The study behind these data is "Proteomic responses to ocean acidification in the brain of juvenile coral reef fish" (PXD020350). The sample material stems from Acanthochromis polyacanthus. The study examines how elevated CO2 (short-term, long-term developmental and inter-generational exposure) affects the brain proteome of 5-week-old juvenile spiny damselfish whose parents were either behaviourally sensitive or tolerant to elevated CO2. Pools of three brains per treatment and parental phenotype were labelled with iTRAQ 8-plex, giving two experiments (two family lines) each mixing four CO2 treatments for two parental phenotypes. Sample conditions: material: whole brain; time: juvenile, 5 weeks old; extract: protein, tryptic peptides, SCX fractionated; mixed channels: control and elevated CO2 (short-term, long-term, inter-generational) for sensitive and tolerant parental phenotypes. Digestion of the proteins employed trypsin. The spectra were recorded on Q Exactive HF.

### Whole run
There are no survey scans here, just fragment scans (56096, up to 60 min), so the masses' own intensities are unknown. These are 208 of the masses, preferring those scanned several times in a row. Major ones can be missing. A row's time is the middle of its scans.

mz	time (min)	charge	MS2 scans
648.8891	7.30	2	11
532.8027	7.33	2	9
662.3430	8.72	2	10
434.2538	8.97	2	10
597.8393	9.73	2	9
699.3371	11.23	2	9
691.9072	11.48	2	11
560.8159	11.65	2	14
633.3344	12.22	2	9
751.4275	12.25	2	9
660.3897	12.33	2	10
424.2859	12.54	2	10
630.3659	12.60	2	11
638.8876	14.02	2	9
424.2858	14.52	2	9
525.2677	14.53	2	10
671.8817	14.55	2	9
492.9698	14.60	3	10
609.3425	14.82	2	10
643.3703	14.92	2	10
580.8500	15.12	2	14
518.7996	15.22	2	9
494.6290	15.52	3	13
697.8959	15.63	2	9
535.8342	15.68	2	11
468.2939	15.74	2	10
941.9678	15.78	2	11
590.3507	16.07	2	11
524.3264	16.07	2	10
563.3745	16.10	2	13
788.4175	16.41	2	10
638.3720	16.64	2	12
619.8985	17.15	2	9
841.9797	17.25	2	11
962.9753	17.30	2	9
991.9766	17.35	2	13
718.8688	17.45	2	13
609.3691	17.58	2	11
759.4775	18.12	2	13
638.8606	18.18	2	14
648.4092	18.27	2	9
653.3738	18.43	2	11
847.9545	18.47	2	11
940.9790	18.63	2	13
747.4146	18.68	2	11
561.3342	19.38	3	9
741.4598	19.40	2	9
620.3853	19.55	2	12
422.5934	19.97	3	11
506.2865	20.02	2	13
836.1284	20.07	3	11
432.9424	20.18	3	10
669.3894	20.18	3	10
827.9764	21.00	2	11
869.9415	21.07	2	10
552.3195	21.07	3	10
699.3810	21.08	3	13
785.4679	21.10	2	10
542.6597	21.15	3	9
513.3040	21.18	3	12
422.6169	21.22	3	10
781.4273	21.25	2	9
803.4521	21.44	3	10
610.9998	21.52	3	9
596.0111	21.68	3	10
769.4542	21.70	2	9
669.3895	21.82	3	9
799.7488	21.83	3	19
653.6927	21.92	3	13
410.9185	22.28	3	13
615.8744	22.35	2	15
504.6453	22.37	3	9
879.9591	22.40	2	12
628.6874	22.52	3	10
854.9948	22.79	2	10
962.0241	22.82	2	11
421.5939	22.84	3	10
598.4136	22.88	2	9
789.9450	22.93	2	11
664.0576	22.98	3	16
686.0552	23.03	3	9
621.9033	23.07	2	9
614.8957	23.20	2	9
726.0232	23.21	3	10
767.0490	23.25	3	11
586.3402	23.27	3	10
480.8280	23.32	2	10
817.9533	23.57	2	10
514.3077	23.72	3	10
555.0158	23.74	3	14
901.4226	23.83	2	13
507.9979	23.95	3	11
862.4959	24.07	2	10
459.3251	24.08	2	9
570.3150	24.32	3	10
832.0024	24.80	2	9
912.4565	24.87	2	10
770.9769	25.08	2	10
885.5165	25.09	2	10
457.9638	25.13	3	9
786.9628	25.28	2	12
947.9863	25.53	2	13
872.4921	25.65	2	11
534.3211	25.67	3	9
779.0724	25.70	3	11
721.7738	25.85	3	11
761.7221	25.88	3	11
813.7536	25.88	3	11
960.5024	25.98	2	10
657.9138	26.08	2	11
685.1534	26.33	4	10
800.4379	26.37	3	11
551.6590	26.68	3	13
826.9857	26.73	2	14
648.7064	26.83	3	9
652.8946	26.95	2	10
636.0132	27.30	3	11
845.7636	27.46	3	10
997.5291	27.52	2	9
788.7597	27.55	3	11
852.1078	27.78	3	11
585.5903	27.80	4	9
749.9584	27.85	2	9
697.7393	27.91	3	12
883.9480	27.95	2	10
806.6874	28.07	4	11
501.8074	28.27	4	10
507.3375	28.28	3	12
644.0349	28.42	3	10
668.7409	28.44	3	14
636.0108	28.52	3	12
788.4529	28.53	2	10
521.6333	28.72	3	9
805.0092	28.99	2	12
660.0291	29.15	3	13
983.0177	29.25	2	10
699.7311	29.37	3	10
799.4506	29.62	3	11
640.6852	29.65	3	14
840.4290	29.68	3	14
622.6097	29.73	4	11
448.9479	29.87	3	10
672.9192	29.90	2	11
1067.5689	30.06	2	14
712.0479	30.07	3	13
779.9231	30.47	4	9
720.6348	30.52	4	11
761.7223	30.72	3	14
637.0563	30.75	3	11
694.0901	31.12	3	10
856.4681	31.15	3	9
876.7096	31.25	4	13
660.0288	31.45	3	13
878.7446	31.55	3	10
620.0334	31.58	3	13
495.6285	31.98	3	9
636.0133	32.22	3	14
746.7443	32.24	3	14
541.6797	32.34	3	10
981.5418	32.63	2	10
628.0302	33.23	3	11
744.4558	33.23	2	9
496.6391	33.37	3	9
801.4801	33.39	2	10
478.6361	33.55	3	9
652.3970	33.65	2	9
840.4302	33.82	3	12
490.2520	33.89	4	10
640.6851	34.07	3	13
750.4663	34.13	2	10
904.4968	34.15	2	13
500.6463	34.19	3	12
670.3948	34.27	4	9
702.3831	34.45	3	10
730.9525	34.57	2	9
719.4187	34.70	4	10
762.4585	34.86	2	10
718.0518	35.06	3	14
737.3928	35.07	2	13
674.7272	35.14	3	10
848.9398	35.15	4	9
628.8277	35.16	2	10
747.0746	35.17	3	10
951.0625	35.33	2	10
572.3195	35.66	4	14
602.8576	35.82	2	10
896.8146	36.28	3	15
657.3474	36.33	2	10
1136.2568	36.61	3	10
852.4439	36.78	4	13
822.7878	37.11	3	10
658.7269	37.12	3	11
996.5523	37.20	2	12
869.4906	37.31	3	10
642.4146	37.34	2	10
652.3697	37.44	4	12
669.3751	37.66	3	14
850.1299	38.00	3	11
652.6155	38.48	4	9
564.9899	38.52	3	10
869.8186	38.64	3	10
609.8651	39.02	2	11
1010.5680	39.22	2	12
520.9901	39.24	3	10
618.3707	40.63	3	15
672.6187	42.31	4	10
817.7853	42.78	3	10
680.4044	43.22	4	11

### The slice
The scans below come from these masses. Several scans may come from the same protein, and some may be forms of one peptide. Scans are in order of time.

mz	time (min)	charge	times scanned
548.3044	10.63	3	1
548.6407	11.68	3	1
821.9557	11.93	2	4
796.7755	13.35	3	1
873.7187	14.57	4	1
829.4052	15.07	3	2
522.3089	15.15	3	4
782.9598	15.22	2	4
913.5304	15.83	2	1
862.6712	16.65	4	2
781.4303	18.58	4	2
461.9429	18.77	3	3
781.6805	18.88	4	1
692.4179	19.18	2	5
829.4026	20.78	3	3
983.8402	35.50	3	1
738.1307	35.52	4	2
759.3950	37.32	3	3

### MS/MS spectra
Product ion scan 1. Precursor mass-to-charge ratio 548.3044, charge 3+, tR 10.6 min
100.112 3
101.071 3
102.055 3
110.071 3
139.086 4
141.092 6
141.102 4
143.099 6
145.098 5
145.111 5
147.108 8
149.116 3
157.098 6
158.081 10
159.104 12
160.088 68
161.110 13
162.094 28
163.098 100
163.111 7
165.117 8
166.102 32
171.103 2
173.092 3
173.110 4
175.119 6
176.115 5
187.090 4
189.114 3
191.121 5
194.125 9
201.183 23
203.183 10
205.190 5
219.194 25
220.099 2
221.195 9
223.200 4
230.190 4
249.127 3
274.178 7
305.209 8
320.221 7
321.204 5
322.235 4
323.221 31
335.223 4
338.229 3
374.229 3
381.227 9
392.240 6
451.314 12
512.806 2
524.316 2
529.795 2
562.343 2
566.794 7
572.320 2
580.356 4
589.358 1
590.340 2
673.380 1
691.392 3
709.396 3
Explained peaks:
mz,ion
451.314,y(1)
580.356,y(2)
709.396,y(3)
392.240,b(1)
590.340,b(3)
691.392,b(4)
673.380,b(4)-H2O
562.343,a(3)
102.055,immonium E
305.209,tag ion
Leading candidate: [iTRAQ8plex]-SPTTATAEEK[iTRAQ8plex] (0.90)
Source protein: Neuromodulin (A0A3Q1GSC1)

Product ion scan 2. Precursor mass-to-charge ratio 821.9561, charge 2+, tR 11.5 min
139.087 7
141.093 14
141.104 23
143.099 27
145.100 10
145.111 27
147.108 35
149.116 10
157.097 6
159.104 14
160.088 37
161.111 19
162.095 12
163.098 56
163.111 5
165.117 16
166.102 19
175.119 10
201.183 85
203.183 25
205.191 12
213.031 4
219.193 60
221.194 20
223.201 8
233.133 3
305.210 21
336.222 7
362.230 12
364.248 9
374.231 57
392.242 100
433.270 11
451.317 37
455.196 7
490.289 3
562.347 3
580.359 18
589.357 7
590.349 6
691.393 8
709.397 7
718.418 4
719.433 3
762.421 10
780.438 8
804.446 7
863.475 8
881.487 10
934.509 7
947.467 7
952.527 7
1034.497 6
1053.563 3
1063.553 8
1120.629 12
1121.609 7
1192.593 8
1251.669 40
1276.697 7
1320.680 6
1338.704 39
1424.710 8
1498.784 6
Same neutral mass as scan 1, in a different charge state. The peaks in common include that scan's b(1), b(3), b(4), y(1), y(2) and y(3).
Explained peaks:
mz,ion
451.317,y(1)
580.359,y(2)
709.397,y(3)
780.438,y(4)
881.487,y(5)
952.527,y(6)
1053.563,y(7)
1251.669,y(9)
392.242,b(1)
590.349,b(3)
691.393,b(4)
762.421,b(5)
863.475,b(6)
934.509,b(7)
1063.553,b(8)
1192.593,b(9)
364.248,a(1)
562.347,a(3)
305.210,tag ion
Leading candidate: [iTRAQ8plex]-SPTTATAEEK[iTRAQ8plex] (0.99)
Source protein: Neuromodulin (A0A3Q1GSC1)

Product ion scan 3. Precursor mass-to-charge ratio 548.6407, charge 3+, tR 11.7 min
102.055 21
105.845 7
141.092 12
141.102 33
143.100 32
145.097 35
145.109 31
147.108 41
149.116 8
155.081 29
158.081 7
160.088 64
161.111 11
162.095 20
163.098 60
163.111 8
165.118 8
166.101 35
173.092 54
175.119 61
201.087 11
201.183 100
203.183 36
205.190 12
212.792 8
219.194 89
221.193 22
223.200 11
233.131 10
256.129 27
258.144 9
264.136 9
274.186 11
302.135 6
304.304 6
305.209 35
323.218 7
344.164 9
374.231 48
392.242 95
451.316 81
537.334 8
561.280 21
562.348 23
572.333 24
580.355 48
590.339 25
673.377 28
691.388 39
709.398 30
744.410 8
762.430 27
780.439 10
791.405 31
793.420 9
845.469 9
Explained peaks:
mz,ion
451.316,y(1)
580.355,y(2)
709.398,y(3)
780.439,y(4)
392.242,b(1)
590.339,b(3)
691.388,b(4)
762.430,b(5)
572.333,b(3)-H2O
673.377,b(4)-H2O
744.410,b(5)-H2O
845.469,b(6)-H2O
562.348,a(3)
302.135,internal TAE
102.055,immonium E
305.209,tag ion
Leading candidate: [iTRAQ8plex]-SPTTATAEEK[iTRAQ8plex] at M+1 (0.99)
Source protein: Neuromodulin (A0A3Q1GSC1)

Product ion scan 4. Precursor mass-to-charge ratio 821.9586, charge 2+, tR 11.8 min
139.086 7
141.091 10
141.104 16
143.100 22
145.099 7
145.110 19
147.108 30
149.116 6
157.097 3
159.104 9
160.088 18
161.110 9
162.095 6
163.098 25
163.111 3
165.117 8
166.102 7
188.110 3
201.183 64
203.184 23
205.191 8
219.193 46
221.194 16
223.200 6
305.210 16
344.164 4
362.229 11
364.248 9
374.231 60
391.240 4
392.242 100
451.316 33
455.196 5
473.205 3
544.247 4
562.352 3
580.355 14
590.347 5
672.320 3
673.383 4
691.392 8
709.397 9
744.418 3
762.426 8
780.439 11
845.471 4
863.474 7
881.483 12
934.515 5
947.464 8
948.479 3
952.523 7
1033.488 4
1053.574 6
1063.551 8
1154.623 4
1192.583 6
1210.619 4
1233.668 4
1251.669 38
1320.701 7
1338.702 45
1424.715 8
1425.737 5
Same precursor as scan 2 and at about the same time. The peaks in common include that scan's y(1), y(2), y(3), y(4), y(5), y(6), y(7) and y(9).
Explained peaks:
mz,ion
451.316,y(1)
580.355,y(2)
709.397,y(3)
780.439,y(4)
881.483,y(5)
952.523,y(6)
1053.574,y(7)
1154.623,y(8)
1251.669,y(9)
392.242,b(1)
590.347,b(3)
691.392,b(4)
762.426,b(5)
863.474,b(6)
934.515,b(7)
1063.551,b(8)
1192.583,b(9)
1233.668,y(9)-H2O
673.383,b(4)-H2O
744.418,b(5)-H2O
845.471,b(6)-H2O
364.248,a(1)
562.352,a(3)
305.210,tag ion
Leading candidate: [iTRAQ8plex]-SPTTATAEEK[iTRAQ8plex] (0.99)
Source protein: Neuromodulin (A0A3Q1GSC1)

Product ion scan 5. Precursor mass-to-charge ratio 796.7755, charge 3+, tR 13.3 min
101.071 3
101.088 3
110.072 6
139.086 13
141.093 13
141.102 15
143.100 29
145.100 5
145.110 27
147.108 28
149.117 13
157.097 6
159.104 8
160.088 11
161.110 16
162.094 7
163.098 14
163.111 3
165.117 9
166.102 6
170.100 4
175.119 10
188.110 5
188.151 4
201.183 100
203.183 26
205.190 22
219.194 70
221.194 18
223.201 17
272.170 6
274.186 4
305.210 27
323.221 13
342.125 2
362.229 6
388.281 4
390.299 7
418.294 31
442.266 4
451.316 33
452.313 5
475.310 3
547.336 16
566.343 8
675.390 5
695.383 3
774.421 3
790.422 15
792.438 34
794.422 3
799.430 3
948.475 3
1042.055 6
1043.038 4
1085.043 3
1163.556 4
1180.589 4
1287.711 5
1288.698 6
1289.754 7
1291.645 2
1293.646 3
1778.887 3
Explained peaks:
mz,ion
451.316,y(1)
566.343,y(2)
695.383,y(3)
792.438,y(4)
418.294,b(1)
547.336,b(2)
675.390,b(3)
790.422,b(4)
774.421,y(4)-H2O
390.299,a(1)
342.125,internal PED
101.071,immonium Q
305.210,tag ion
Leading candidate: [iTRAQ8plex]-IEQDGTTNK[iTRAQ8plex]PEDK[iTRAQ8plex] at M+1 (0.90); else [iTRAQ8plex]-IEQDGTTN[Deamidated]K[iTRAQ8plex]PEDK[iTRAQ8plex] (0.05)
Source protein: Neuromodulin (A0A3Q1GSC1)

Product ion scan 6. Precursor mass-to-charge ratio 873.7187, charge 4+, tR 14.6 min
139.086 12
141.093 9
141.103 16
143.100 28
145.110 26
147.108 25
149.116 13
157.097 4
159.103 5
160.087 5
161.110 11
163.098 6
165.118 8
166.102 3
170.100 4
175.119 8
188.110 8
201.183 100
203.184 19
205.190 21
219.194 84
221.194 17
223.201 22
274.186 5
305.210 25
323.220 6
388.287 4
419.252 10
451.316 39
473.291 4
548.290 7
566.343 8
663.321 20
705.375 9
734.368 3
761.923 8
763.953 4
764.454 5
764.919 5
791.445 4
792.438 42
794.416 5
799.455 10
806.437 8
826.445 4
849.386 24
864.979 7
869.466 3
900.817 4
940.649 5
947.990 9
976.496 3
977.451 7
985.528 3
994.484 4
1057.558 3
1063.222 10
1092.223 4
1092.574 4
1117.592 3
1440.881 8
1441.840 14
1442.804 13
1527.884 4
Explained peaks:
mz,ion
451.316,y(1)
566.343,y(2)
792.438,y(4)
799.455,y(9)(2+)
985.528,y(12)(2+)
419.252,b(1)
548.290,b(2)
663.321,b(3)
734.368,b(4)
849.386,b(5)
977.451,b(6)
705.375,b(7)(2+)
761.923,b(8)(2+)
826.445,b(9)(2+)
947.990,b(11)(2+)
976.496,b(12)(2+)
900.817,b(16)(3+)
869.466,p-NH3(4+)
305.210,tag ion
Leading candidate: [iTRAQ8plex]-NEDADQK[iTRAQ8plex]IEQDGTTNK[iTRAQ8plex]PEDK[iTRAQ8plex] (0.99)
Source protein: Neuromodulin (A0A3Q1GSC1)

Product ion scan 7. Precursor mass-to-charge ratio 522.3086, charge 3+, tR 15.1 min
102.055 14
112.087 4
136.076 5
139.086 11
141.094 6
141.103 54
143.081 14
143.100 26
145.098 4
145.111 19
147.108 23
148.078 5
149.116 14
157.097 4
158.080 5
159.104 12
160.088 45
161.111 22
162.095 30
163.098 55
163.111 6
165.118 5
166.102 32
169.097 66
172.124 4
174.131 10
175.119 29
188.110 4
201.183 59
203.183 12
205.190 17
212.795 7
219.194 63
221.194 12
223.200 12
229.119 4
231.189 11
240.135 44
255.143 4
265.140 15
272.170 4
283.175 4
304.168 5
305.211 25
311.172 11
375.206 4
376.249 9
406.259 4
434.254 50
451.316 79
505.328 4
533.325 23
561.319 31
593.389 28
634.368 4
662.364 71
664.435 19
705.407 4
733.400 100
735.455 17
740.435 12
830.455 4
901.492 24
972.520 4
Explained peaks:
mz,ion
451.316,y(1)
593.389,y(3)
664.435,y(4)
735.455,y(5)
434.254,b(1)
533.325,b(2)
662.364,b(3)
733.400,b(4)
830.455,b(5)
901.492,b(6)
972.520,b(7)
406.259,a(1)
505.328,a(2)
634.368,a(3)
705.407,a(4)
240.135,internal APA
311.172,internal APAA
102.055,immonium E
305.211,tag ion
Leading candidate: [iTRAQ8plex]-EVEAPAAAAK[iTRAQ8plex] (0.99)
Source protein: Neuromodulin (A0A3Q1GSC1)

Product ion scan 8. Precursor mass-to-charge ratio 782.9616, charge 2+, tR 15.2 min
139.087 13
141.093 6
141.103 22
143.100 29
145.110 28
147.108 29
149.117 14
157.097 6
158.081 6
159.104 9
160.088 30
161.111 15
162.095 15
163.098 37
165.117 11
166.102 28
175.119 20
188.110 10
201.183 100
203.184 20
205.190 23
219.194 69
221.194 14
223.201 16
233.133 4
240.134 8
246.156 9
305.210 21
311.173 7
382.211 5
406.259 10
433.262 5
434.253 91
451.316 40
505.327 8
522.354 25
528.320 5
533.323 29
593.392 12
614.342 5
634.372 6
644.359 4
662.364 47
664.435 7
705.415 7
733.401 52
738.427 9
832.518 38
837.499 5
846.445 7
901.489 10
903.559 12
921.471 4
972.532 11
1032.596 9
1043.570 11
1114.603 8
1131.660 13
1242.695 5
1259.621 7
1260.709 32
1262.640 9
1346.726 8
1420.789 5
The same neutral mass as scan 7, at another charge and at about the same time. Recurring here: that scan's b(2), b(3), b(4), b(6), b(7), y(1), y(3) and y(4).
Explained peaks:
mz,ion
451.316,y(1)
522.354,y(2)
593.392,y(3)
664.435,y(4)
832.518,y(6)
903.559,y(7)
1032.596,y(8)
1131.660,y(9)
434.253,b(1)
533.323,b(2)
662.364,b(3)
733.401,b(4)
901.489,b(6)
972.532,b(7)
1043.570,b(8)
1114.603,b(9)
644.359,b(3)-H2O
406.259,a(1)
505.327,a(2)
634.372,a(3)
240.134,internal APA
311.173,internal APAA
305.210,tag ion
Leading candidate: [iTRAQ8plex]-EVEAPAAAAK[iTRAQ8plex] (0.99)
Source protein: Neuromodulin (A0A3Q1GSC1)

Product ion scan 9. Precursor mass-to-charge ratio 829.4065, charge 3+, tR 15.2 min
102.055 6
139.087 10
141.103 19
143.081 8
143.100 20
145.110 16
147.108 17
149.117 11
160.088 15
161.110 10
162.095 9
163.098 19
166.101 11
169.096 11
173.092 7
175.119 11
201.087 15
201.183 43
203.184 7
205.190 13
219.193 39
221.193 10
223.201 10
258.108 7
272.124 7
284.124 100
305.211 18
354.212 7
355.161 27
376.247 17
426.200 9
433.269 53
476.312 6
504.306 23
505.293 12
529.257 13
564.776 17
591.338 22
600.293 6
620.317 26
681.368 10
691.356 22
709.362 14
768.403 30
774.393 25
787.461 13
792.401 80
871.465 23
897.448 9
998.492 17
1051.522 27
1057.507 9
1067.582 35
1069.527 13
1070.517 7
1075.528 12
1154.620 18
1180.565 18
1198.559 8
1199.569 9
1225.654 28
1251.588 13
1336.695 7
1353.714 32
Explained peaks:
mz,ion
681.368,y(3)
768.403,y(4)
897.448,y(5)
998.492,y(6)
1069.527,y(7)
1198.559,y(8)
376.247,b(1)
505.293,b(2)
620.317,b(3)
691.356,b(4)
792.401,b(5)
1075.528,b(8)
1051.522,y(7)-H2O
1180.565,y(8)-H2O
1251.588,y(9)-H2O
774.393,b(5)-H2O
1057.507,b(8)-H2O
1199.569,b(10)-H2O
258.108,internal ADA
272.124,internal AAE
284.124,internal PAD
355.161,internal PADA
426.200,internal PADAA
102.055,immonium E
305.211,tag ion
Leading candidate: [iTRAQ8plex]-AEDATPADAAAEATESK[iTRAQ8plex]DD (0.99)
Source protein: Neuromodulin (A0A3Q1GSC1)

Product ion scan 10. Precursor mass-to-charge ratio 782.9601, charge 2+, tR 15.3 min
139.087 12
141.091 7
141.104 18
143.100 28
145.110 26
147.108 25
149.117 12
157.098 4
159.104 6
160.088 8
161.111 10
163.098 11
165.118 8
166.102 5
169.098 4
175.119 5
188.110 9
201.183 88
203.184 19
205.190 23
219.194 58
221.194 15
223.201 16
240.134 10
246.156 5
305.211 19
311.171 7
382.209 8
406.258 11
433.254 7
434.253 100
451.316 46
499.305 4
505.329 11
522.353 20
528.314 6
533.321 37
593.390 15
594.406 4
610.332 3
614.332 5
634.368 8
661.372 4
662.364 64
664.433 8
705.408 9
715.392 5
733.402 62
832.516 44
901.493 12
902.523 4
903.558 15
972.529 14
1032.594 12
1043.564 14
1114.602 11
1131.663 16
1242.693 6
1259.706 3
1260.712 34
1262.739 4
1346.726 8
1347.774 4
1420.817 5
The same neutral mass as scan 7, in a different charge state and at about the same time. Shared peaks include that scan's b(2), b(3), b(4), b(6), b(7), y(1), y(3) and y(4).
Explained peaks:
mz,ion
451.316,y(1)
522.353,y(2)
593.390,y(3)
664.433,y(4)
832.516,y(6)
903.558,y(7)
1032.594,y(8)
1131.663,y(9)
434.253,b(1)
533.321,b(2)
662.364,b(3)
733.402,b(4)
901.493,b(6)
972.529,b(7)
1043.564,b(8)
1114.602,b(9)
715.392,b(4)-H2O
406.258,a(1)
505.329,a(2)
634.368,a(3)
705.408,a(4)
141.104,internal AP-CO
169.098,internal AP
240.134,internal APA
311.171,internal APAA
382.209,internal PAAAA
305.211,tag ion
Leading candidate: [iTRAQ8plex]-EVEAPAAAAK[iTRAQ8plex] (0.99)
Source protein: Neuromodulin (A0A3Q1GSC1)

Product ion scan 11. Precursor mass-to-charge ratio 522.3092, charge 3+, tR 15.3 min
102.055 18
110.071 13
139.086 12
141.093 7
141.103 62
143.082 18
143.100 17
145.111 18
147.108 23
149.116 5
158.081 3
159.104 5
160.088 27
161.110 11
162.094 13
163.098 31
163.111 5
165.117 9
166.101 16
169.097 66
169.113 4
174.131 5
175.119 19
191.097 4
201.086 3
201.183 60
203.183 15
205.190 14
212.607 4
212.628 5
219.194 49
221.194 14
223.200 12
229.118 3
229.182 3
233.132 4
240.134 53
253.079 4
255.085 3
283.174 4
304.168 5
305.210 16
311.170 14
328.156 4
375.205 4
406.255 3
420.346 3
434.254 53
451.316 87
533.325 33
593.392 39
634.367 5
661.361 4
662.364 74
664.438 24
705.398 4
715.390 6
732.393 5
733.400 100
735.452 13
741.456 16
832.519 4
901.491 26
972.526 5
Same neutral mass as scan 10, at another charge and at about the same time. Shared peaks include scan 10's b(2), b(3), b(4), b(6), b(7), y(1), y(3) and y(6).
Explained peaks:
mz,ion
451.316,y(1)
593.392,y(3)
832.519,y(6)
434.254,b(1)
533.325,b(2)
662.364,b(3)
733.400,b(4)
901.491,b(6)
972.526,b(7)
715.390,b(4)-H2O
406.255,a(1)
634.367,a(3)
240.134,internal APA
311.170,internal APAA
102.055,immonium E
305.210,tag ion
Leading candidate: [iTRAQ8plex]-EVEAPAAAAK[iTRAQ8plex] (0.99)
Source protein: Neuromodulin (A0A3Q1GSC1)

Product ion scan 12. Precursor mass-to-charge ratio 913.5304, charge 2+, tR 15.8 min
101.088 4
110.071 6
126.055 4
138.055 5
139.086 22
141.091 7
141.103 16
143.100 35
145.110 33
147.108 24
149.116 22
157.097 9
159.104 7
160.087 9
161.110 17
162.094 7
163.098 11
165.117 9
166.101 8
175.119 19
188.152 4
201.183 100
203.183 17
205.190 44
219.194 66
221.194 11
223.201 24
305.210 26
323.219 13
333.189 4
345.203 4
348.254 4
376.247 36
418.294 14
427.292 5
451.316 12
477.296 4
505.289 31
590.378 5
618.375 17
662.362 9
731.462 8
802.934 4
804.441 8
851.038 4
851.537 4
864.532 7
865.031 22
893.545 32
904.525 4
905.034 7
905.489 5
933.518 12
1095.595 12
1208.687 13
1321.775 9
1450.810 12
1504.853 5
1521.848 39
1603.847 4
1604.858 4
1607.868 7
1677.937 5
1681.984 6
Explained peaks:
mz,ion
175.119,y(1)
333.189,y(3)
893.545,y(5)
1095.595,y(7)
1208.687,y(8)
1321.775,y(9)
1450.810,y(10)
376.247,b(1)
505.289,b(2)
618.375,b(3)
731.462,b(4)
933.518,b(6)
348.254,a(1)
477.296,a(2)
590.378,a(3)
904.525,p-H2O(2+)
905.034,p-NH3(2+)
305.210,tag ion
Leading candidate: [iTRAQ8plex]-AEIISDK[iTRAQ8plex]QTGR (0.99)
Source protein: Heterogeneous nuclear ribonucleoprotein A0 (A0A3Q1ECW1)

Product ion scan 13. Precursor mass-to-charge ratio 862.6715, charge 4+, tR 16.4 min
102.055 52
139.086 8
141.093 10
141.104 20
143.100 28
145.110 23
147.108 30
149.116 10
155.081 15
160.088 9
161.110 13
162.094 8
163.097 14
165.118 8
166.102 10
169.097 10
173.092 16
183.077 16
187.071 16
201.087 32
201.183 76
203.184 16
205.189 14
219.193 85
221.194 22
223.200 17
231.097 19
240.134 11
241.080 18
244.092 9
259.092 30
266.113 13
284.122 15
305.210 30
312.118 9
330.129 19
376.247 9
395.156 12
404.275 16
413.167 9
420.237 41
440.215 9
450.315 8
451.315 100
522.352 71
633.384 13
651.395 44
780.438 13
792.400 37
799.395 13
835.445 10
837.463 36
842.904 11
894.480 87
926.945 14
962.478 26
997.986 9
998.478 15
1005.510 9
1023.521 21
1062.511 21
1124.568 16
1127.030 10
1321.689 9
Explained peaks:
mz,ion
451.315,y(1)
522.352,y(2)
651.395,y(3)
780.438,y(4)
837.463,y(5)
894.480,y(6)
1023.521,y(7)
1124.568,y(8)
420.237,b(1)
799.395,b(9)(2+)
842.904,b(10)(2+)
926.945,b(12)(2+)
962.478,b(13)(2+)
997.986,b(14)(2+)
1062.511,b(15)(2+)
1127.030,b(16)(2+)
633.384,y(3)-H2O
1005.510,y(7)-H2O
240.134,internal PAA
244.092,internal EGG
312.118,internal AEE-H2O
330.129,internal AEE
440.215,internal PAAAE
102.055,immonium E
305.210,tag ion
Leading candidate: [iTRAQ8plex]-DGEEEK[iTRAQ8plex]EGDSPAAAEEATEGGEEAK[iTRAQ8plex] (0.99)
Source protein: Neuromodulin (A0A3Q1GSC1)

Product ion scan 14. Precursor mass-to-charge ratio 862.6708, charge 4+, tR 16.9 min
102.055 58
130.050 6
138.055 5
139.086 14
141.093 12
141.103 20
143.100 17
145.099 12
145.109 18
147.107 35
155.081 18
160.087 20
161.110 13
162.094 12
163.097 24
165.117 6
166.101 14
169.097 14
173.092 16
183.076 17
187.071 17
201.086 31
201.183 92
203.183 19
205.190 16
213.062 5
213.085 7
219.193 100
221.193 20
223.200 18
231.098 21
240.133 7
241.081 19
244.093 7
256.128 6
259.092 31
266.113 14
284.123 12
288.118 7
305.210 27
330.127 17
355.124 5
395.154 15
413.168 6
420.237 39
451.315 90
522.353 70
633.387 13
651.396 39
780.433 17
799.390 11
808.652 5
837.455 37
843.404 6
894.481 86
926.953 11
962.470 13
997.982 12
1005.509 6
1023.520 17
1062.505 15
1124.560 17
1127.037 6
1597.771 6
The same precursor as scan 13 and at about the same time. Recurring here: that scan's y(1), y(2), y(3), y(4), y(5), y(6), y(7) and y(8).
Explained peaks:
mz,ion
451.315,y(1)
522.353,y(2)
651.396,y(3)
780.433,y(4)
837.455,y(5)
894.481,y(6)
1023.520,y(7)
1124.560,y(8)
420.237,b(1)
1597.771,b(9)
799.390,b(9)(2+)
926.953,b(12)(2+)
962.470,b(13)(2+)
997.982,b(14)(2+)
1062.505,b(15)(2+)
1127.037,b(16)(2+)
633.387,y(3)-H2O
1005.509,y(7)-H2O
240.133,internal PAA
244.093,internal EGG
256.128,internal SPA
288.118,internal TEG
330.127,internal AEE
102.055,immonium E
305.210,tag ion
Leading candidate: [iTRAQ8plex]-DGEEEK[iTRAQ8plex]EGDSPAAAEEATEGGEEAK[iTRAQ8plex] (0.99)
Source protein: Neuromodulin (A0A3Q1GSC1)

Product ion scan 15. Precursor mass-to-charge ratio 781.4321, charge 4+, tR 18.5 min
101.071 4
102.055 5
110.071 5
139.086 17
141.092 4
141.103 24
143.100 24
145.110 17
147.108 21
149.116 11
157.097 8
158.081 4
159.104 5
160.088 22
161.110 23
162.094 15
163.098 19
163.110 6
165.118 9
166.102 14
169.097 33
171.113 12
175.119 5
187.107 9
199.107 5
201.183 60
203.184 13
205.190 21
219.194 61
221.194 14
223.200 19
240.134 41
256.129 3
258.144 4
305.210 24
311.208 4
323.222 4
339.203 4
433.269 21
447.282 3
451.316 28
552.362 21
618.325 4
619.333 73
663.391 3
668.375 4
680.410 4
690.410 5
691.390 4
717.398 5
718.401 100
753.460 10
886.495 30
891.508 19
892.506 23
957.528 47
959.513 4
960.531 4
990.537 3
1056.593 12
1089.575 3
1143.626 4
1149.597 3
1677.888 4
Explained peaks:
mz,ion
451.316,y(1)
552.362,y(2)
891.508,y(5)
1149.597,y(7)
990.537,y(12)(2+)
433.269,b(1)
619.333,b(3)
718.401,b(4)
886.495,b(6)
957.528,b(7)
1056.593,b(8)
1143.626,b(9)
663.391,y(3)-NH3
690.410,a(4)
240.134,internal PAA
258.144,internal AVS
339.203,internal VPAA
691.390,internal EK[iTRAQ8plex]E
960.531,internal PTAEK[iTRAQ8plex]E
101.071,immonium Q
102.055,immonium E
305.210,tag ion
Leading candidate: [iTRAQ8plex]-QADVPAAVSPTAEK[iTRAQ8plex]EEPNQTK[iTRAQ8plex] (0.99)
Source protein: Neuromodulin (A0A3Q1GSC1)

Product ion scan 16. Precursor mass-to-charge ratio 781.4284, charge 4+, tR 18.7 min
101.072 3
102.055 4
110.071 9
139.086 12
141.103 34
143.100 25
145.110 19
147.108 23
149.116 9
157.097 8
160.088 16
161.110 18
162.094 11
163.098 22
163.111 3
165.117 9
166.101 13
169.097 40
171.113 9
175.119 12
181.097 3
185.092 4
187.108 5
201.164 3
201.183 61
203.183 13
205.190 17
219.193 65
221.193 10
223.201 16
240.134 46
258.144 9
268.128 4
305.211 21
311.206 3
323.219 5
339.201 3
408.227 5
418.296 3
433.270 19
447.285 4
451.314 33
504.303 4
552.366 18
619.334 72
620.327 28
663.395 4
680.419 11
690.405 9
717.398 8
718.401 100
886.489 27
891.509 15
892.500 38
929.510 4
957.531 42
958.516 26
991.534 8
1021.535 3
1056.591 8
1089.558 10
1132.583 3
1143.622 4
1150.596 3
The same precursor as scan 15 and at about the same time. The peaks in common include that scan's b(4), b(6), b(7), b(8), b(9), y(1), y(2) and y(5).
Explained peaks:
mz,ion
451.314,y(1)
552.366,y(2)
680.419,y(3)
891.509,y(5)
433.270,b(1)
504.303,b(2)
619.334,b(3)
718.401,b(4)
886.489,b(6)
957.531,b(7)
1056.591,b(8)
1143.622,b(9)
663.395,y(3)-NH3
1132.583,y(7)-NH3
690.405,a(4)
240.134,internal PAA
258.144,internal AVS
339.201,internal VPAA
101.072,immonium Q
102.055,immonium E
305.211,tag ion
Leading candidate: [iTRAQ8plex]-QADVPAAVSPTAEK[iTRAQ8plex]EEPNQTK[iTRAQ8plex] (0.99)
Source protein: Neuromodulin (A0A3Q1GSC1)

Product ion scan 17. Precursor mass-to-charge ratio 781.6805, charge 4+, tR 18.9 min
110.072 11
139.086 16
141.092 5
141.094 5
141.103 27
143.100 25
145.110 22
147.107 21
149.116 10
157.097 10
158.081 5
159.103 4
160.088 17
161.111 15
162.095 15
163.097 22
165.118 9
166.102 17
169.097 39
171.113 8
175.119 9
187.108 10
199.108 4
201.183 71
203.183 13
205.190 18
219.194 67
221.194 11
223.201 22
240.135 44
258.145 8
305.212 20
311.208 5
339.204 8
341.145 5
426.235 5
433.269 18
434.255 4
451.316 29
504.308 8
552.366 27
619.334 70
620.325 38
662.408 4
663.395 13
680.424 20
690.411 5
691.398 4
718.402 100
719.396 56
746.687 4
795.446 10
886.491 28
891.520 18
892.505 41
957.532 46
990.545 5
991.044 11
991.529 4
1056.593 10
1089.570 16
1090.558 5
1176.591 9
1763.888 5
Compared with scan 15, the neutral mass is about 0.99 Da heavier. Recurring here: that scan's b(1), b(3), b(4), b(6), b(7), b(8), y(1) and y(2). Shifted by that mass, divided by the ion's charge: that scan's y(5) to 892.505, y(12)(2+) to 991.044.
Explained peaks:
mz,ion
451.316,y(1)
552.366,y(2)
680.424,y(3)
795.446,y(4)
892.505,y(5)
991.044,y(12)(2+)
433.269,b(1)
504.308,b(2)
619.334,b(3)
718.402,b(4)
886.491,b(6)
957.532,b(7)
1056.593,b(8)
662.408,y(3)-H2O
663.395,y(3)-NH3
690.411,a(4)
240.135,internal PAA
258.145,internal AVS
339.204,internal VPAA
341.145,internal PN[Deamidated]Q
426.235,internal PAAVS
305.212,tag ion
Leading candidate: [iTRAQ8plex]-QADVPAAVSPTAEK[iTRAQ8plex]EEPN[Deamidated]QTK[iTRAQ8plex] (0.85); else [iTRAQ8plex]-QADVPAAVSPTAEK[iTRAQ8plex]EEPNQTK[iTRAQ8plex] at M+1 (0.10)
Source protein: Neuromodulin (A0A3Q1GSC1)

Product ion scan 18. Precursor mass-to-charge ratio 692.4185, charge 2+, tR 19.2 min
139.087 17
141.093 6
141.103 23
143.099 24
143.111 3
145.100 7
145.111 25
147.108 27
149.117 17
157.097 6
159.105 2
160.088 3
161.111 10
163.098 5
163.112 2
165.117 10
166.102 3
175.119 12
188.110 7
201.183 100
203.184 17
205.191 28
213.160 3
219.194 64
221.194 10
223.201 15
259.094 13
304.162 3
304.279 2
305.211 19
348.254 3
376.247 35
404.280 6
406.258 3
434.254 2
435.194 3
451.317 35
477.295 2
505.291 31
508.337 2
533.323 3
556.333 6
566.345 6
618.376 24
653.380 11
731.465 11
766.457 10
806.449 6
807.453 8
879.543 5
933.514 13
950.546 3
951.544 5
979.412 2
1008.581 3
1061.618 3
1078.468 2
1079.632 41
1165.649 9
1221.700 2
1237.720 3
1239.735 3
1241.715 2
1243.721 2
Relative to scan 12, this peptide measures about 442.22 Da lighter. The peaks in common include that scan's b(1), b(2), b(3), b(4) and b(6). Moved by the same mass: scan 12's y(5) to 451.317 (y(1) here), y(7) to 653.380 (y(3) here), y(8) to 766.457 (y(4) here), y(9) to 879.543 (y(5) here), y(10) to 1008.581 (y(6) here).
Explained peaks:
mz,ion
451.317,y(1)
566.345,y(2)
653.380,y(3)
766.457,y(4)
879.543,y(5)
1008.581,y(6)
376.247,b(1)
505.291,b(2)
618.376,b(3)
731.465,b(4)
933.514,b(6)
348.254,a(1)
477.295,a(2)
305.211,tag ion
Leading candidate: [iTRAQ8plex]-AEIISDK[iTRAQ8plex] (0.99)
Source protein: Heterogeneous nuclear ribonucleoprotein A0 (A0A3Q1ECW1)

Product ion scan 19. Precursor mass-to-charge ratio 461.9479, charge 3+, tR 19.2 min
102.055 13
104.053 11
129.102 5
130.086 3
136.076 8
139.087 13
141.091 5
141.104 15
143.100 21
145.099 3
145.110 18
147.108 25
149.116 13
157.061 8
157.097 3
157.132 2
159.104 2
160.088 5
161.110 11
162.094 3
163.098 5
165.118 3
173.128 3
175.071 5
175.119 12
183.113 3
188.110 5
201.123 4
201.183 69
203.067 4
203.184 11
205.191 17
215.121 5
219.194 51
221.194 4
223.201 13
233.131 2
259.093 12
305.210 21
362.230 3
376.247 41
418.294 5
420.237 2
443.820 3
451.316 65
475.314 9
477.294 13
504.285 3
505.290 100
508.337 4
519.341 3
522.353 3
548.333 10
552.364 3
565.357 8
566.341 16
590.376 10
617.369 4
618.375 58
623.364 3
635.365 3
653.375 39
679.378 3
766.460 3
The same neutral mass as scan 18, at another charge and at about the same time. Shared peaks include scan 18's b(1), b(2), b(3), y(1), y(2), y(3) and y(4).
Explained peaks:
mz,ion
451.316,y(1)
566.341,y(2)
653.375,y(3)
766.460,y(4)
376.247,b(1)
505.290,b(2)
618.375,b(3)
548.333,y(2)-H2O
635.365,y(3)-H2O
477.294,a(2)
590.376,a(3)
173.128,internal IS-CO
175.071,internal SD-CO
183.113,internal IS-H2O
201.123,internal IS
203.067,internal SD
102.055,immonium E
305.210,tag ion
Leading candidate: [iTRAQ8plex]-AEIISDK[iTRAQ8plex] (0.99)
Source protein: Heterogeneous nuclear ribonucleoprotein A0 (A0A3Q1ECW1)

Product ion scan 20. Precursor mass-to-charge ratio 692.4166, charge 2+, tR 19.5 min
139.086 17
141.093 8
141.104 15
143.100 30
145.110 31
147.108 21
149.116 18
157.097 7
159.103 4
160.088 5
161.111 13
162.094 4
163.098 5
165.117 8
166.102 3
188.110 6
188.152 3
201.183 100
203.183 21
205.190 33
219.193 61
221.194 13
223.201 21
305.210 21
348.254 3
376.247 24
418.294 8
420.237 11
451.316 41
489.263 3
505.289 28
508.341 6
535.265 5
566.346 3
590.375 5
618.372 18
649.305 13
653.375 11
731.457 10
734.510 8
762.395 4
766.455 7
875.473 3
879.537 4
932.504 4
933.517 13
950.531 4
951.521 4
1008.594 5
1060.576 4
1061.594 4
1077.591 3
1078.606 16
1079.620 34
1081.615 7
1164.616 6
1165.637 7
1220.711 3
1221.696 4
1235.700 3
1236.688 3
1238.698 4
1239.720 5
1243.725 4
The same neutral mass as scan 19, in a different charge state and at about the same time. Recurring here: that scan's b(1), b(2), b(3), y(1), y(2), y(3) and y(4).
Explained peaks:
mz,ion
451.316,y(1)
566.346,y(2)
653.375,y(3)
766.455,y(4)
879.537,y(5)
1008.594,y(6)
376.247,b(1)
505.289,b(2)
618.372,b(3)
731.457,b(4)
933.517,b(6)
348.254,a(1)
590.375,a(3)
305.210,tag ion
Leading candidate: [iTRAQ8plex]-AEIISDK[iTRAQ8plex] (0.99)
Source protein: Heterogeneous nuclear ribonucleoprotein A0 (A0A3Q1ECW1)

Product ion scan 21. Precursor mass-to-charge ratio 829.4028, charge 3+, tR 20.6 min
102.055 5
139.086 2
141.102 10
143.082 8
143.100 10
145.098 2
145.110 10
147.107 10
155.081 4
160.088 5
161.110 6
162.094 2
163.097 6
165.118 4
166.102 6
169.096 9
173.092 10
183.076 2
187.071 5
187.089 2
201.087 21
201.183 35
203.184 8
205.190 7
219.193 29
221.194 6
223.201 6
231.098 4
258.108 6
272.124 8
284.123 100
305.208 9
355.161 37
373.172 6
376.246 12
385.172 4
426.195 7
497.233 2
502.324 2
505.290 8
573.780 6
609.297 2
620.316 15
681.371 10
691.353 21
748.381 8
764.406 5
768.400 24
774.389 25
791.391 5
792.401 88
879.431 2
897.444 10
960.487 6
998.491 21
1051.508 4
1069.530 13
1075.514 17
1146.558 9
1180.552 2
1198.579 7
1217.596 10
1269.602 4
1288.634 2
Same precursor as scan 9, but 5 min later. Recurring here: scan 9's b(5), b(8), y(3), y(4), y(5), y(6), y(7) and y(8).
Explained peaks:
mz,ion
681.371,y(3)
768.400,y(4)
897.444,y(5)
998.491,y(6)
1069.530,y(7)
1198.579,y(8)
1269.602,y(9)
376.246,b(1)
505.290,b(2)
620.316,b(3)
691.353,b(4)
792.401,b(5)
960.487,b(7)
1075.514,b(8)
1146.558,b(9)
1217.596,b(10)
1288.634,b(11)
879.431,y(5)-H2O
1051.508,y(7)-H2O
1180.552,y(8)-H2O
774.389,b(5)-H2O
764.406,a(5)
141.102,internal PA-CO
143.082,internal AA
145.098,internal AT-CO
155.081,internal AT-H2O
169.096,internal PA
173.092,internal AT
183.076,internal AE-H2O
187.071,internal DA
201.087,internal AE
231.098,internal TE
258.108,internal ADA
272.124,internal AAE
284.123,internal PAD
355.161,internal PADA
373.172,internal AEAT
385.172,internal DATP
426.195,internal PADAA
497.233,internal PADAAA
102.055,immonium E
Leading candidate: [iTRAQ8plex]-AEDATPADAAAEATESK[iTRAQ8plex]DD (0.99)
Source protein: Neuromodulin (A0A3Q1GSC1)

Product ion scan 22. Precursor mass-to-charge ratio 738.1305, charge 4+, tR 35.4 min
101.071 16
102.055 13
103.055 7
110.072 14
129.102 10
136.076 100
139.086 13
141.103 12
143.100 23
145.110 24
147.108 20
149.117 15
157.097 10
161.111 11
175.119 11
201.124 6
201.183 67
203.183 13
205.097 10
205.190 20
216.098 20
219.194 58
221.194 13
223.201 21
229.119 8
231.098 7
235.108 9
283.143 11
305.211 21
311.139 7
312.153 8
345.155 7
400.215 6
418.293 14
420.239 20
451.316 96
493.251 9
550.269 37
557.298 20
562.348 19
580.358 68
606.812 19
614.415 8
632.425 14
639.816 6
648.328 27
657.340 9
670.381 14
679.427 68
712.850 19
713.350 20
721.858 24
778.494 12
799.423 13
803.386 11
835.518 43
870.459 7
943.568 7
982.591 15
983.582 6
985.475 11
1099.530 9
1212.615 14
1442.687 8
Explained peaks:
mz,ion
451.316,y(1)
580.358,y(2)
679.427,y(3)
778.494,y(4)
835.518,y(5)
982.591,y(6)
420.239,b(1)
557.298,b(2)
670.381,b(3)
799.423,b(4)
400.215,b(4)(2+)
870.459,b(5)
985.475,b(6)
493.251,b(6)(2+)
1099.530,b(7)
550.269,b(7)(2+)
1212.615,b(8)
606.812,b(8)(2+)
657.340,b(9)(2+)
1442.687,b(10)
721.858,b(10)(2+)
803.386,b(11)(2+)
562.348,y(2)-H2O
648.328,b(9)-H2O(2+)
712.850,b(10)-H2O(2+)
713.350,b(10)-NH3(2+)
129.102,internal GV-CO
157.097,internal GV
201.124,internal VE-CO
205.097,internal FG
216.098,internal SQ
229.119,internal VE
231.098,internal TE
235.108,internal FS
283.143,internal YF-CO
311.139,internal YF
101.071,immonium Q
102.055,immonium E
110.072,immonium H
136.076,immonium Y
305.211,tag ion
Leading candidate: [iTRAQ8plex]-DHIEADNLTEYFSQFGVVEK[iTRAQ8plex] (0.99)
Source protein: Heterogeneous nuclear ribonucleoprotein A0 (A0A3Q1ECW1)

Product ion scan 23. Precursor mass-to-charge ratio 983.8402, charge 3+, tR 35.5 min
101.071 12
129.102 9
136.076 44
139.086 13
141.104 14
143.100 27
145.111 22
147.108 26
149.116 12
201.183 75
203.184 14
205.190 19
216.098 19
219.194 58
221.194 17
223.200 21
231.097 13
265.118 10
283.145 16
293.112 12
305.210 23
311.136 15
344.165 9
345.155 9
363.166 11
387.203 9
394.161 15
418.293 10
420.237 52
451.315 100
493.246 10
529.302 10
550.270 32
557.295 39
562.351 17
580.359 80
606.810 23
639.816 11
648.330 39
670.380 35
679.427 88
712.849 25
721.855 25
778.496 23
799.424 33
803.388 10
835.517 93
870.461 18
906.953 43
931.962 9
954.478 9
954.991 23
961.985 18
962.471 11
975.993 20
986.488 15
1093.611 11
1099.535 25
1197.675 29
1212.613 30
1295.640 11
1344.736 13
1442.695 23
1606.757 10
The same neutral mass as scan 22, at another charge and at about the same time. Recurring here: that scan's b(10), b(10)(2+), b(11)(2+), y(1), y(2), y(3), y(4) and y(5).
Explained peaks:
mz,ion
451.315,y(1)
580.359,y(2)
679.427,y(3)
778.496,y(4)
835.517,y(5)
1197.675,y(8)
1344.736,y(9)
420.237,b(1)
557.295,b(2)
670.380,b(3)
799.424,b(4)
870.461,b(5)
493.246,b(6)(2+)
1099.535,b(7)
550.270,b(7)(2+)
1212.613,b(8)
606.810,b(8)(2+)
1442.695,b(10)
721.855,b(10)(2+)
803.388,b(11)(2+)
562.351,y(2)-H2O
1093.611,y(7)-NH3
1295.640,b(9)-H2O
648.330,b(9)-H2O(2+)
712.849,b(10)-H2O(2+)
529.302,a(2)
216.098,internal SQ
231.097,internal TE
265.118,internal EY-CO
283.145,internal YF-CO
293.112,internal EY
311.136,internal YF
345.155,internal FSQ-H2O
363.166,internal FSQ
394.161,internal TEY
101.071,immonium Q
136.076,immonium Y
305.210,tag ion
Leading candidate: [iTRAQ8plex]-DHIEADNLTEYFSQFGVVEK[iTRAQ8plex] (0.99)
Source protein: Heterogeneous nuclear ribonucleoprotein A0 (A0A3Q1ECW1)

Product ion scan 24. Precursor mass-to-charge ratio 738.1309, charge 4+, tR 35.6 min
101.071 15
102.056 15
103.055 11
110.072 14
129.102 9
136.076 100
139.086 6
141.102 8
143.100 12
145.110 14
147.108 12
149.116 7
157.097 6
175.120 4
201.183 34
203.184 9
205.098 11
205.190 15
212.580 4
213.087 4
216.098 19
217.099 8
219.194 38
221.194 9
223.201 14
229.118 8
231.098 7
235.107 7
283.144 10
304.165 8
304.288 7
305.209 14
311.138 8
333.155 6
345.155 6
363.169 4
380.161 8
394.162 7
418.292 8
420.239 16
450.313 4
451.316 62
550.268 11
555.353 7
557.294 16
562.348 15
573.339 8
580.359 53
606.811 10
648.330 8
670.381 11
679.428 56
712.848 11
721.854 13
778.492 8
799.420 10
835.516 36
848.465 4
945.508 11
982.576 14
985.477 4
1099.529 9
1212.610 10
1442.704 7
Same precursor as scan 22 and at about the same time. Recurring here: scan 22's b(10), b(10)(2+), y(1), y(2), y(3), y(4), y(5) and y(6).
Explained peaks:
mz,ion
451.316,y(1)
580.359,y(2)
679.428,y(3)
778.492,y(4)
835.516,y(5)
982.576,y(6)
420.239,b(1)
557.294,b(2)
670.381,b(3)
799.420,b(4)
985.477,b(6)
1099.529,b(7)
550.268,b(7)(2+)
1212.610,b(8)
606.811,b(8)(2+)
1442.704,b(10)
721.854,b(10)(2+)
562.348,y(2)-H2O
648.330,b(9)-H2O(2+)
712.848,b(10)-H2O(2+)
129.102,internal GV-CO
157.097,internal GV
205.098,internal FG
213.087,internal TE-H2O
216.098,internal SQ
229.118,internal VE
231.098,internal TE
235.107,internal FS
283.144,internal YF-CO
304.165,internal FGV
311.138,internal YF
333.155,internal QFG
394.162,internal TEY
101.071,immonium Q
102.056,immonium E
110.072,immonium H
136.076,immonium Y
305.209,tag ion
Leading candidate: [iTRAQ8plex]-DHIEADNLTEYFSQFGVVEK[iTRAQ8plex] (0.99)
Source protein: Heterogeneous nuclear ribonucleoprotein A0 (A0A3Q1ECW1)

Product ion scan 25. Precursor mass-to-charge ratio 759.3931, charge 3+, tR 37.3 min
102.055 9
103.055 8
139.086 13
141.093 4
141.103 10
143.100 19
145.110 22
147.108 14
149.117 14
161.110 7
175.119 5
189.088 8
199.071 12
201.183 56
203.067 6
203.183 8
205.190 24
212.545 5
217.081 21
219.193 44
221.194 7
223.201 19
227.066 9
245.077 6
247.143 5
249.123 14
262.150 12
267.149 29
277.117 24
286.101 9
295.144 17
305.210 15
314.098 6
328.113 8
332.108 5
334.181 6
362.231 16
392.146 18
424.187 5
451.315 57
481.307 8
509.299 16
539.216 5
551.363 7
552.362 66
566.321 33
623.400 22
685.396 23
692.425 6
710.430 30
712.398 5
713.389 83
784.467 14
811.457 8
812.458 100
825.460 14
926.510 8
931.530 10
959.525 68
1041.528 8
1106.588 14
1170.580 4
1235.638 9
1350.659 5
Explained peaks:
mz,ion
451.315,y(1)
552.362,y(2)
623.400,y(3)
710.430,y(4)
825.460,y(5)
926.510,y(6)
1041.528,y(7)
1170.580,y(8)
362.231,b(1)
509.299,b(2)
566.321,b(3)
713.389,b(4)
812.458,b(5)
959.525,b(6)
1106.588,b(7)
1235.638,b(8)
1350.659,b(9)
692.425,y(4)-H2O
481.307,a(2)
685.396,a(4)
784.467,a(5)
931.530,a(6)
189.088,internal DT-CO
199.071,internal DT-H2O
203.067,internal DS
217.081,internal DT
227.066,internal ED-H2O
245.077,internal ED
247.143,internal FV
249.123,internal FE-CO
267.149,internal FF-CO
277.117,internal FE
295.144,internal FF
314.098,internal DTD-H2O
332.108,internal DTD
392.146,internal FED
424.187,internal FFE
102.055,immonium E
305.210,tag ion
Leading candidate: [iTRAQ8plex]-GFGFVFFEDTDSATK[iTRAQ8plex] (0.99)
Source protein: Heterogeneous nuclear ribonucleoprotein A0 (A0A3Q1ECW1)

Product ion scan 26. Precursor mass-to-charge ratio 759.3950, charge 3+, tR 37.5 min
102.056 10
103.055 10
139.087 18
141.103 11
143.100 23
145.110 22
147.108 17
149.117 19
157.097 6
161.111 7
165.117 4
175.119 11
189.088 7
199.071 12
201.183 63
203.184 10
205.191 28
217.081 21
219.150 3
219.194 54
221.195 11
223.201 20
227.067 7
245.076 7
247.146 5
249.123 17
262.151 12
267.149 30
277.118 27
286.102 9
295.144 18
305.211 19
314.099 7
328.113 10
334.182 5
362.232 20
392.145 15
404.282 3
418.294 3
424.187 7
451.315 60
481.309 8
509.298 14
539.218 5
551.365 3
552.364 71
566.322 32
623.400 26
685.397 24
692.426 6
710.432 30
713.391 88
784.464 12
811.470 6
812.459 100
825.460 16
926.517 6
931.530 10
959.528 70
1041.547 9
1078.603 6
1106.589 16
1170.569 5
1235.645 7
Same precursor as scan 25 and at about the same time. Recurring here: scan 25's y(1), y(2), y(3), y(4), y(5), y(6), y(7) and y(8).
Explained peaks:
mz,ion
451.315,y(1)
552.364,y(2)
623.400,y(3)
710.432,y(4)
825.460,y(5)
926.517,y(6)
1041.547,y(7)
1170.569,y(8)
362.232,b(1)
509.298,b(2)
566.322,b(3)
713.391,b(4)
812.459,b(5)
959.528,b(6)
1106.589,b(7)
1235.645,b(8)
692.426,y(4)-H2O
481.309,a(2)
685.397,a(4)
784.464,a(5)
931.530,a(6)
1078.603,a(7)
189.088,internal DT-CO
199.071,internal DT-H2O
217.081,internal DT
219.150,internal FV-CO
227.067,internal ED-H2O
245.076,internal ED
247.146,internal FV
249.123,internal FE-CO
267.149,internal FF-CO
277.118,internal FE
295.144,internal FF
392.145,internal FED
424.187,internal FFE
102.056,immonium E
305.211,tag ion
Leading candidate: [iTRAQ8plex]-GFGFVFFEDTDSATK[iTRAQ8plex] (0.99)
Source protein: Heterogeneous nuclear ribonucleoprotein A0 (A0A3Q1ECW1)

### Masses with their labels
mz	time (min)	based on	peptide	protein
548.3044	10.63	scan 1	[iTRAQ8plex]-SPTTATAEEK[iTRAQ8plex]	Neuromodulin (A0A3Q1GSC1)
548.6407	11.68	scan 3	[iTRAQ8plex]-SPTTATAEEK[iTRAQ8plex] at M+1	Neuromodulin (A0A3Q1GSC1)
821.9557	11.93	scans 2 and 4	[iTRAQ8plex]-SPTTATAEEK[iTRAQ8plex]	Neuromodulin (A0A3Q1GSC1)
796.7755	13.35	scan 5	[iTRAQ8plex]-IEQDGTTNK[iTRAQ8plex]PEDK[iTRAQ8plex] at M+1	Neuromodulin (A0A3Q1GSC1)
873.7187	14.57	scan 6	[iTRAQ8plex]-NEDADQK[iTRAQ8plex]IEQDGTTNK[iTRAQ8plex]PEDK[iTRAQ8plex]	Neuromodulin (A0A3Q1GSC1)
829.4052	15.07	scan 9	[iTRAQ8plex]-AEDATPADAAAEATESK[iTRAQ8plex]DD	Neuromodulin (A0A3Q1GSC1)
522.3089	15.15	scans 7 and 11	[iTRAQ8plex]-EVEAPAAAAK[iTRAQ8plex]	Neuromodulin (A0A3Q1GSC1)
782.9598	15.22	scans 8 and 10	[iTRAQ8plex]-EVEAPAAAAK[iTRAQ8plex]	Neuromodulin (A0A3Q1GSC1)
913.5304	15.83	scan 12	[iTRAQ8plex]-AEIISDK[iTRAQ8plex]QTGR	Heterogeneous nuclear ribonucleoprotein A0 (A0A3Q1ECW1)
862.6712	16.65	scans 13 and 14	[iTRAQ8plex]-DGEEEK[iTRAQ8plex]EGDSPAAAEEATEGGEEAK[iTRAQ8plex]	Neuromodulin (A0A3Q1GSC1)
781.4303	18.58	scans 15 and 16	[iTRAQ8plex]-QADVPAAVSPTAEK[iTRAQ8plex]EEPNQTK[iTRAQ8plex]	Neuromodulin (A0A3Q1GSC1)
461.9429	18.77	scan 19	[iTRAQ8plex]-AEIISDK[iTRAQ8plex]	Heterogeneous nuclear ribonucleoprotein A0 (A0A3Q1ECW1)
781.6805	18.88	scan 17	[iTRAQ8plex]-QADVPAAVSPTAEK[iTRAQ8plex]EEPN[Deamidated]QTK[iTRAQ8plex]	Neuromodulin (A0A3Q1GSC1)
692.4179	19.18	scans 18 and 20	[iTRAQ8plex]-AEIISDK[iTRAQ8plex]	Heterogeneous nuclear ribonucleoprotein A0 (A0A3Q1ECW1)
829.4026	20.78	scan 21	[iTRAQ8plex]-AEDATPADAAAEATESK[iTRAQ8plex]DD	Neuromodulin (A0A3Q1GSC1)
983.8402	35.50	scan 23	[iTRAQ8plex]-DHIEADNLTEYFSQFGVVEK[iTRAQ8plex]	Heterogeneous nuclear ribonucleoprotein A0 (A0A3Q1ECW1)
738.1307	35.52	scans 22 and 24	[iTRAQ8plex]-DHIEADNLTEYFSQFGVVEK[iTRAQ8plex]	Heterogeneous nuclear ribonucleoprotein A0 (A0A3Q1ECW1)
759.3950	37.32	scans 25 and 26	[iTRAQ8plex]-GFGFVFFEDTDSATK[iTRAQ8plex]	Heterogeneous nuclear ribonucleoprotein A0 (A0A3Q1ECW1)

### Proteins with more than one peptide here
- Scans 1, 2, 3, 4, 5, 6, 7, 8, 9, 10, 11, 13, 14, 15, 16, 17 and 21: 7 peptides of Neuromodulin (A0A3Q1GSC1). These scans cover residues 14-33, 56-80, 171-190, 204-224 and 232-250 of its 250 residues.
- Scans 12, 18, 19, 20, 22, 23, 24, 25 and 26: 4 peptides of Heterogeneous nuclear ribonucleoprotein A0 (A0A3Q1ECW1). These scans cover residues 113-143 and 146-160 of its 306 residues.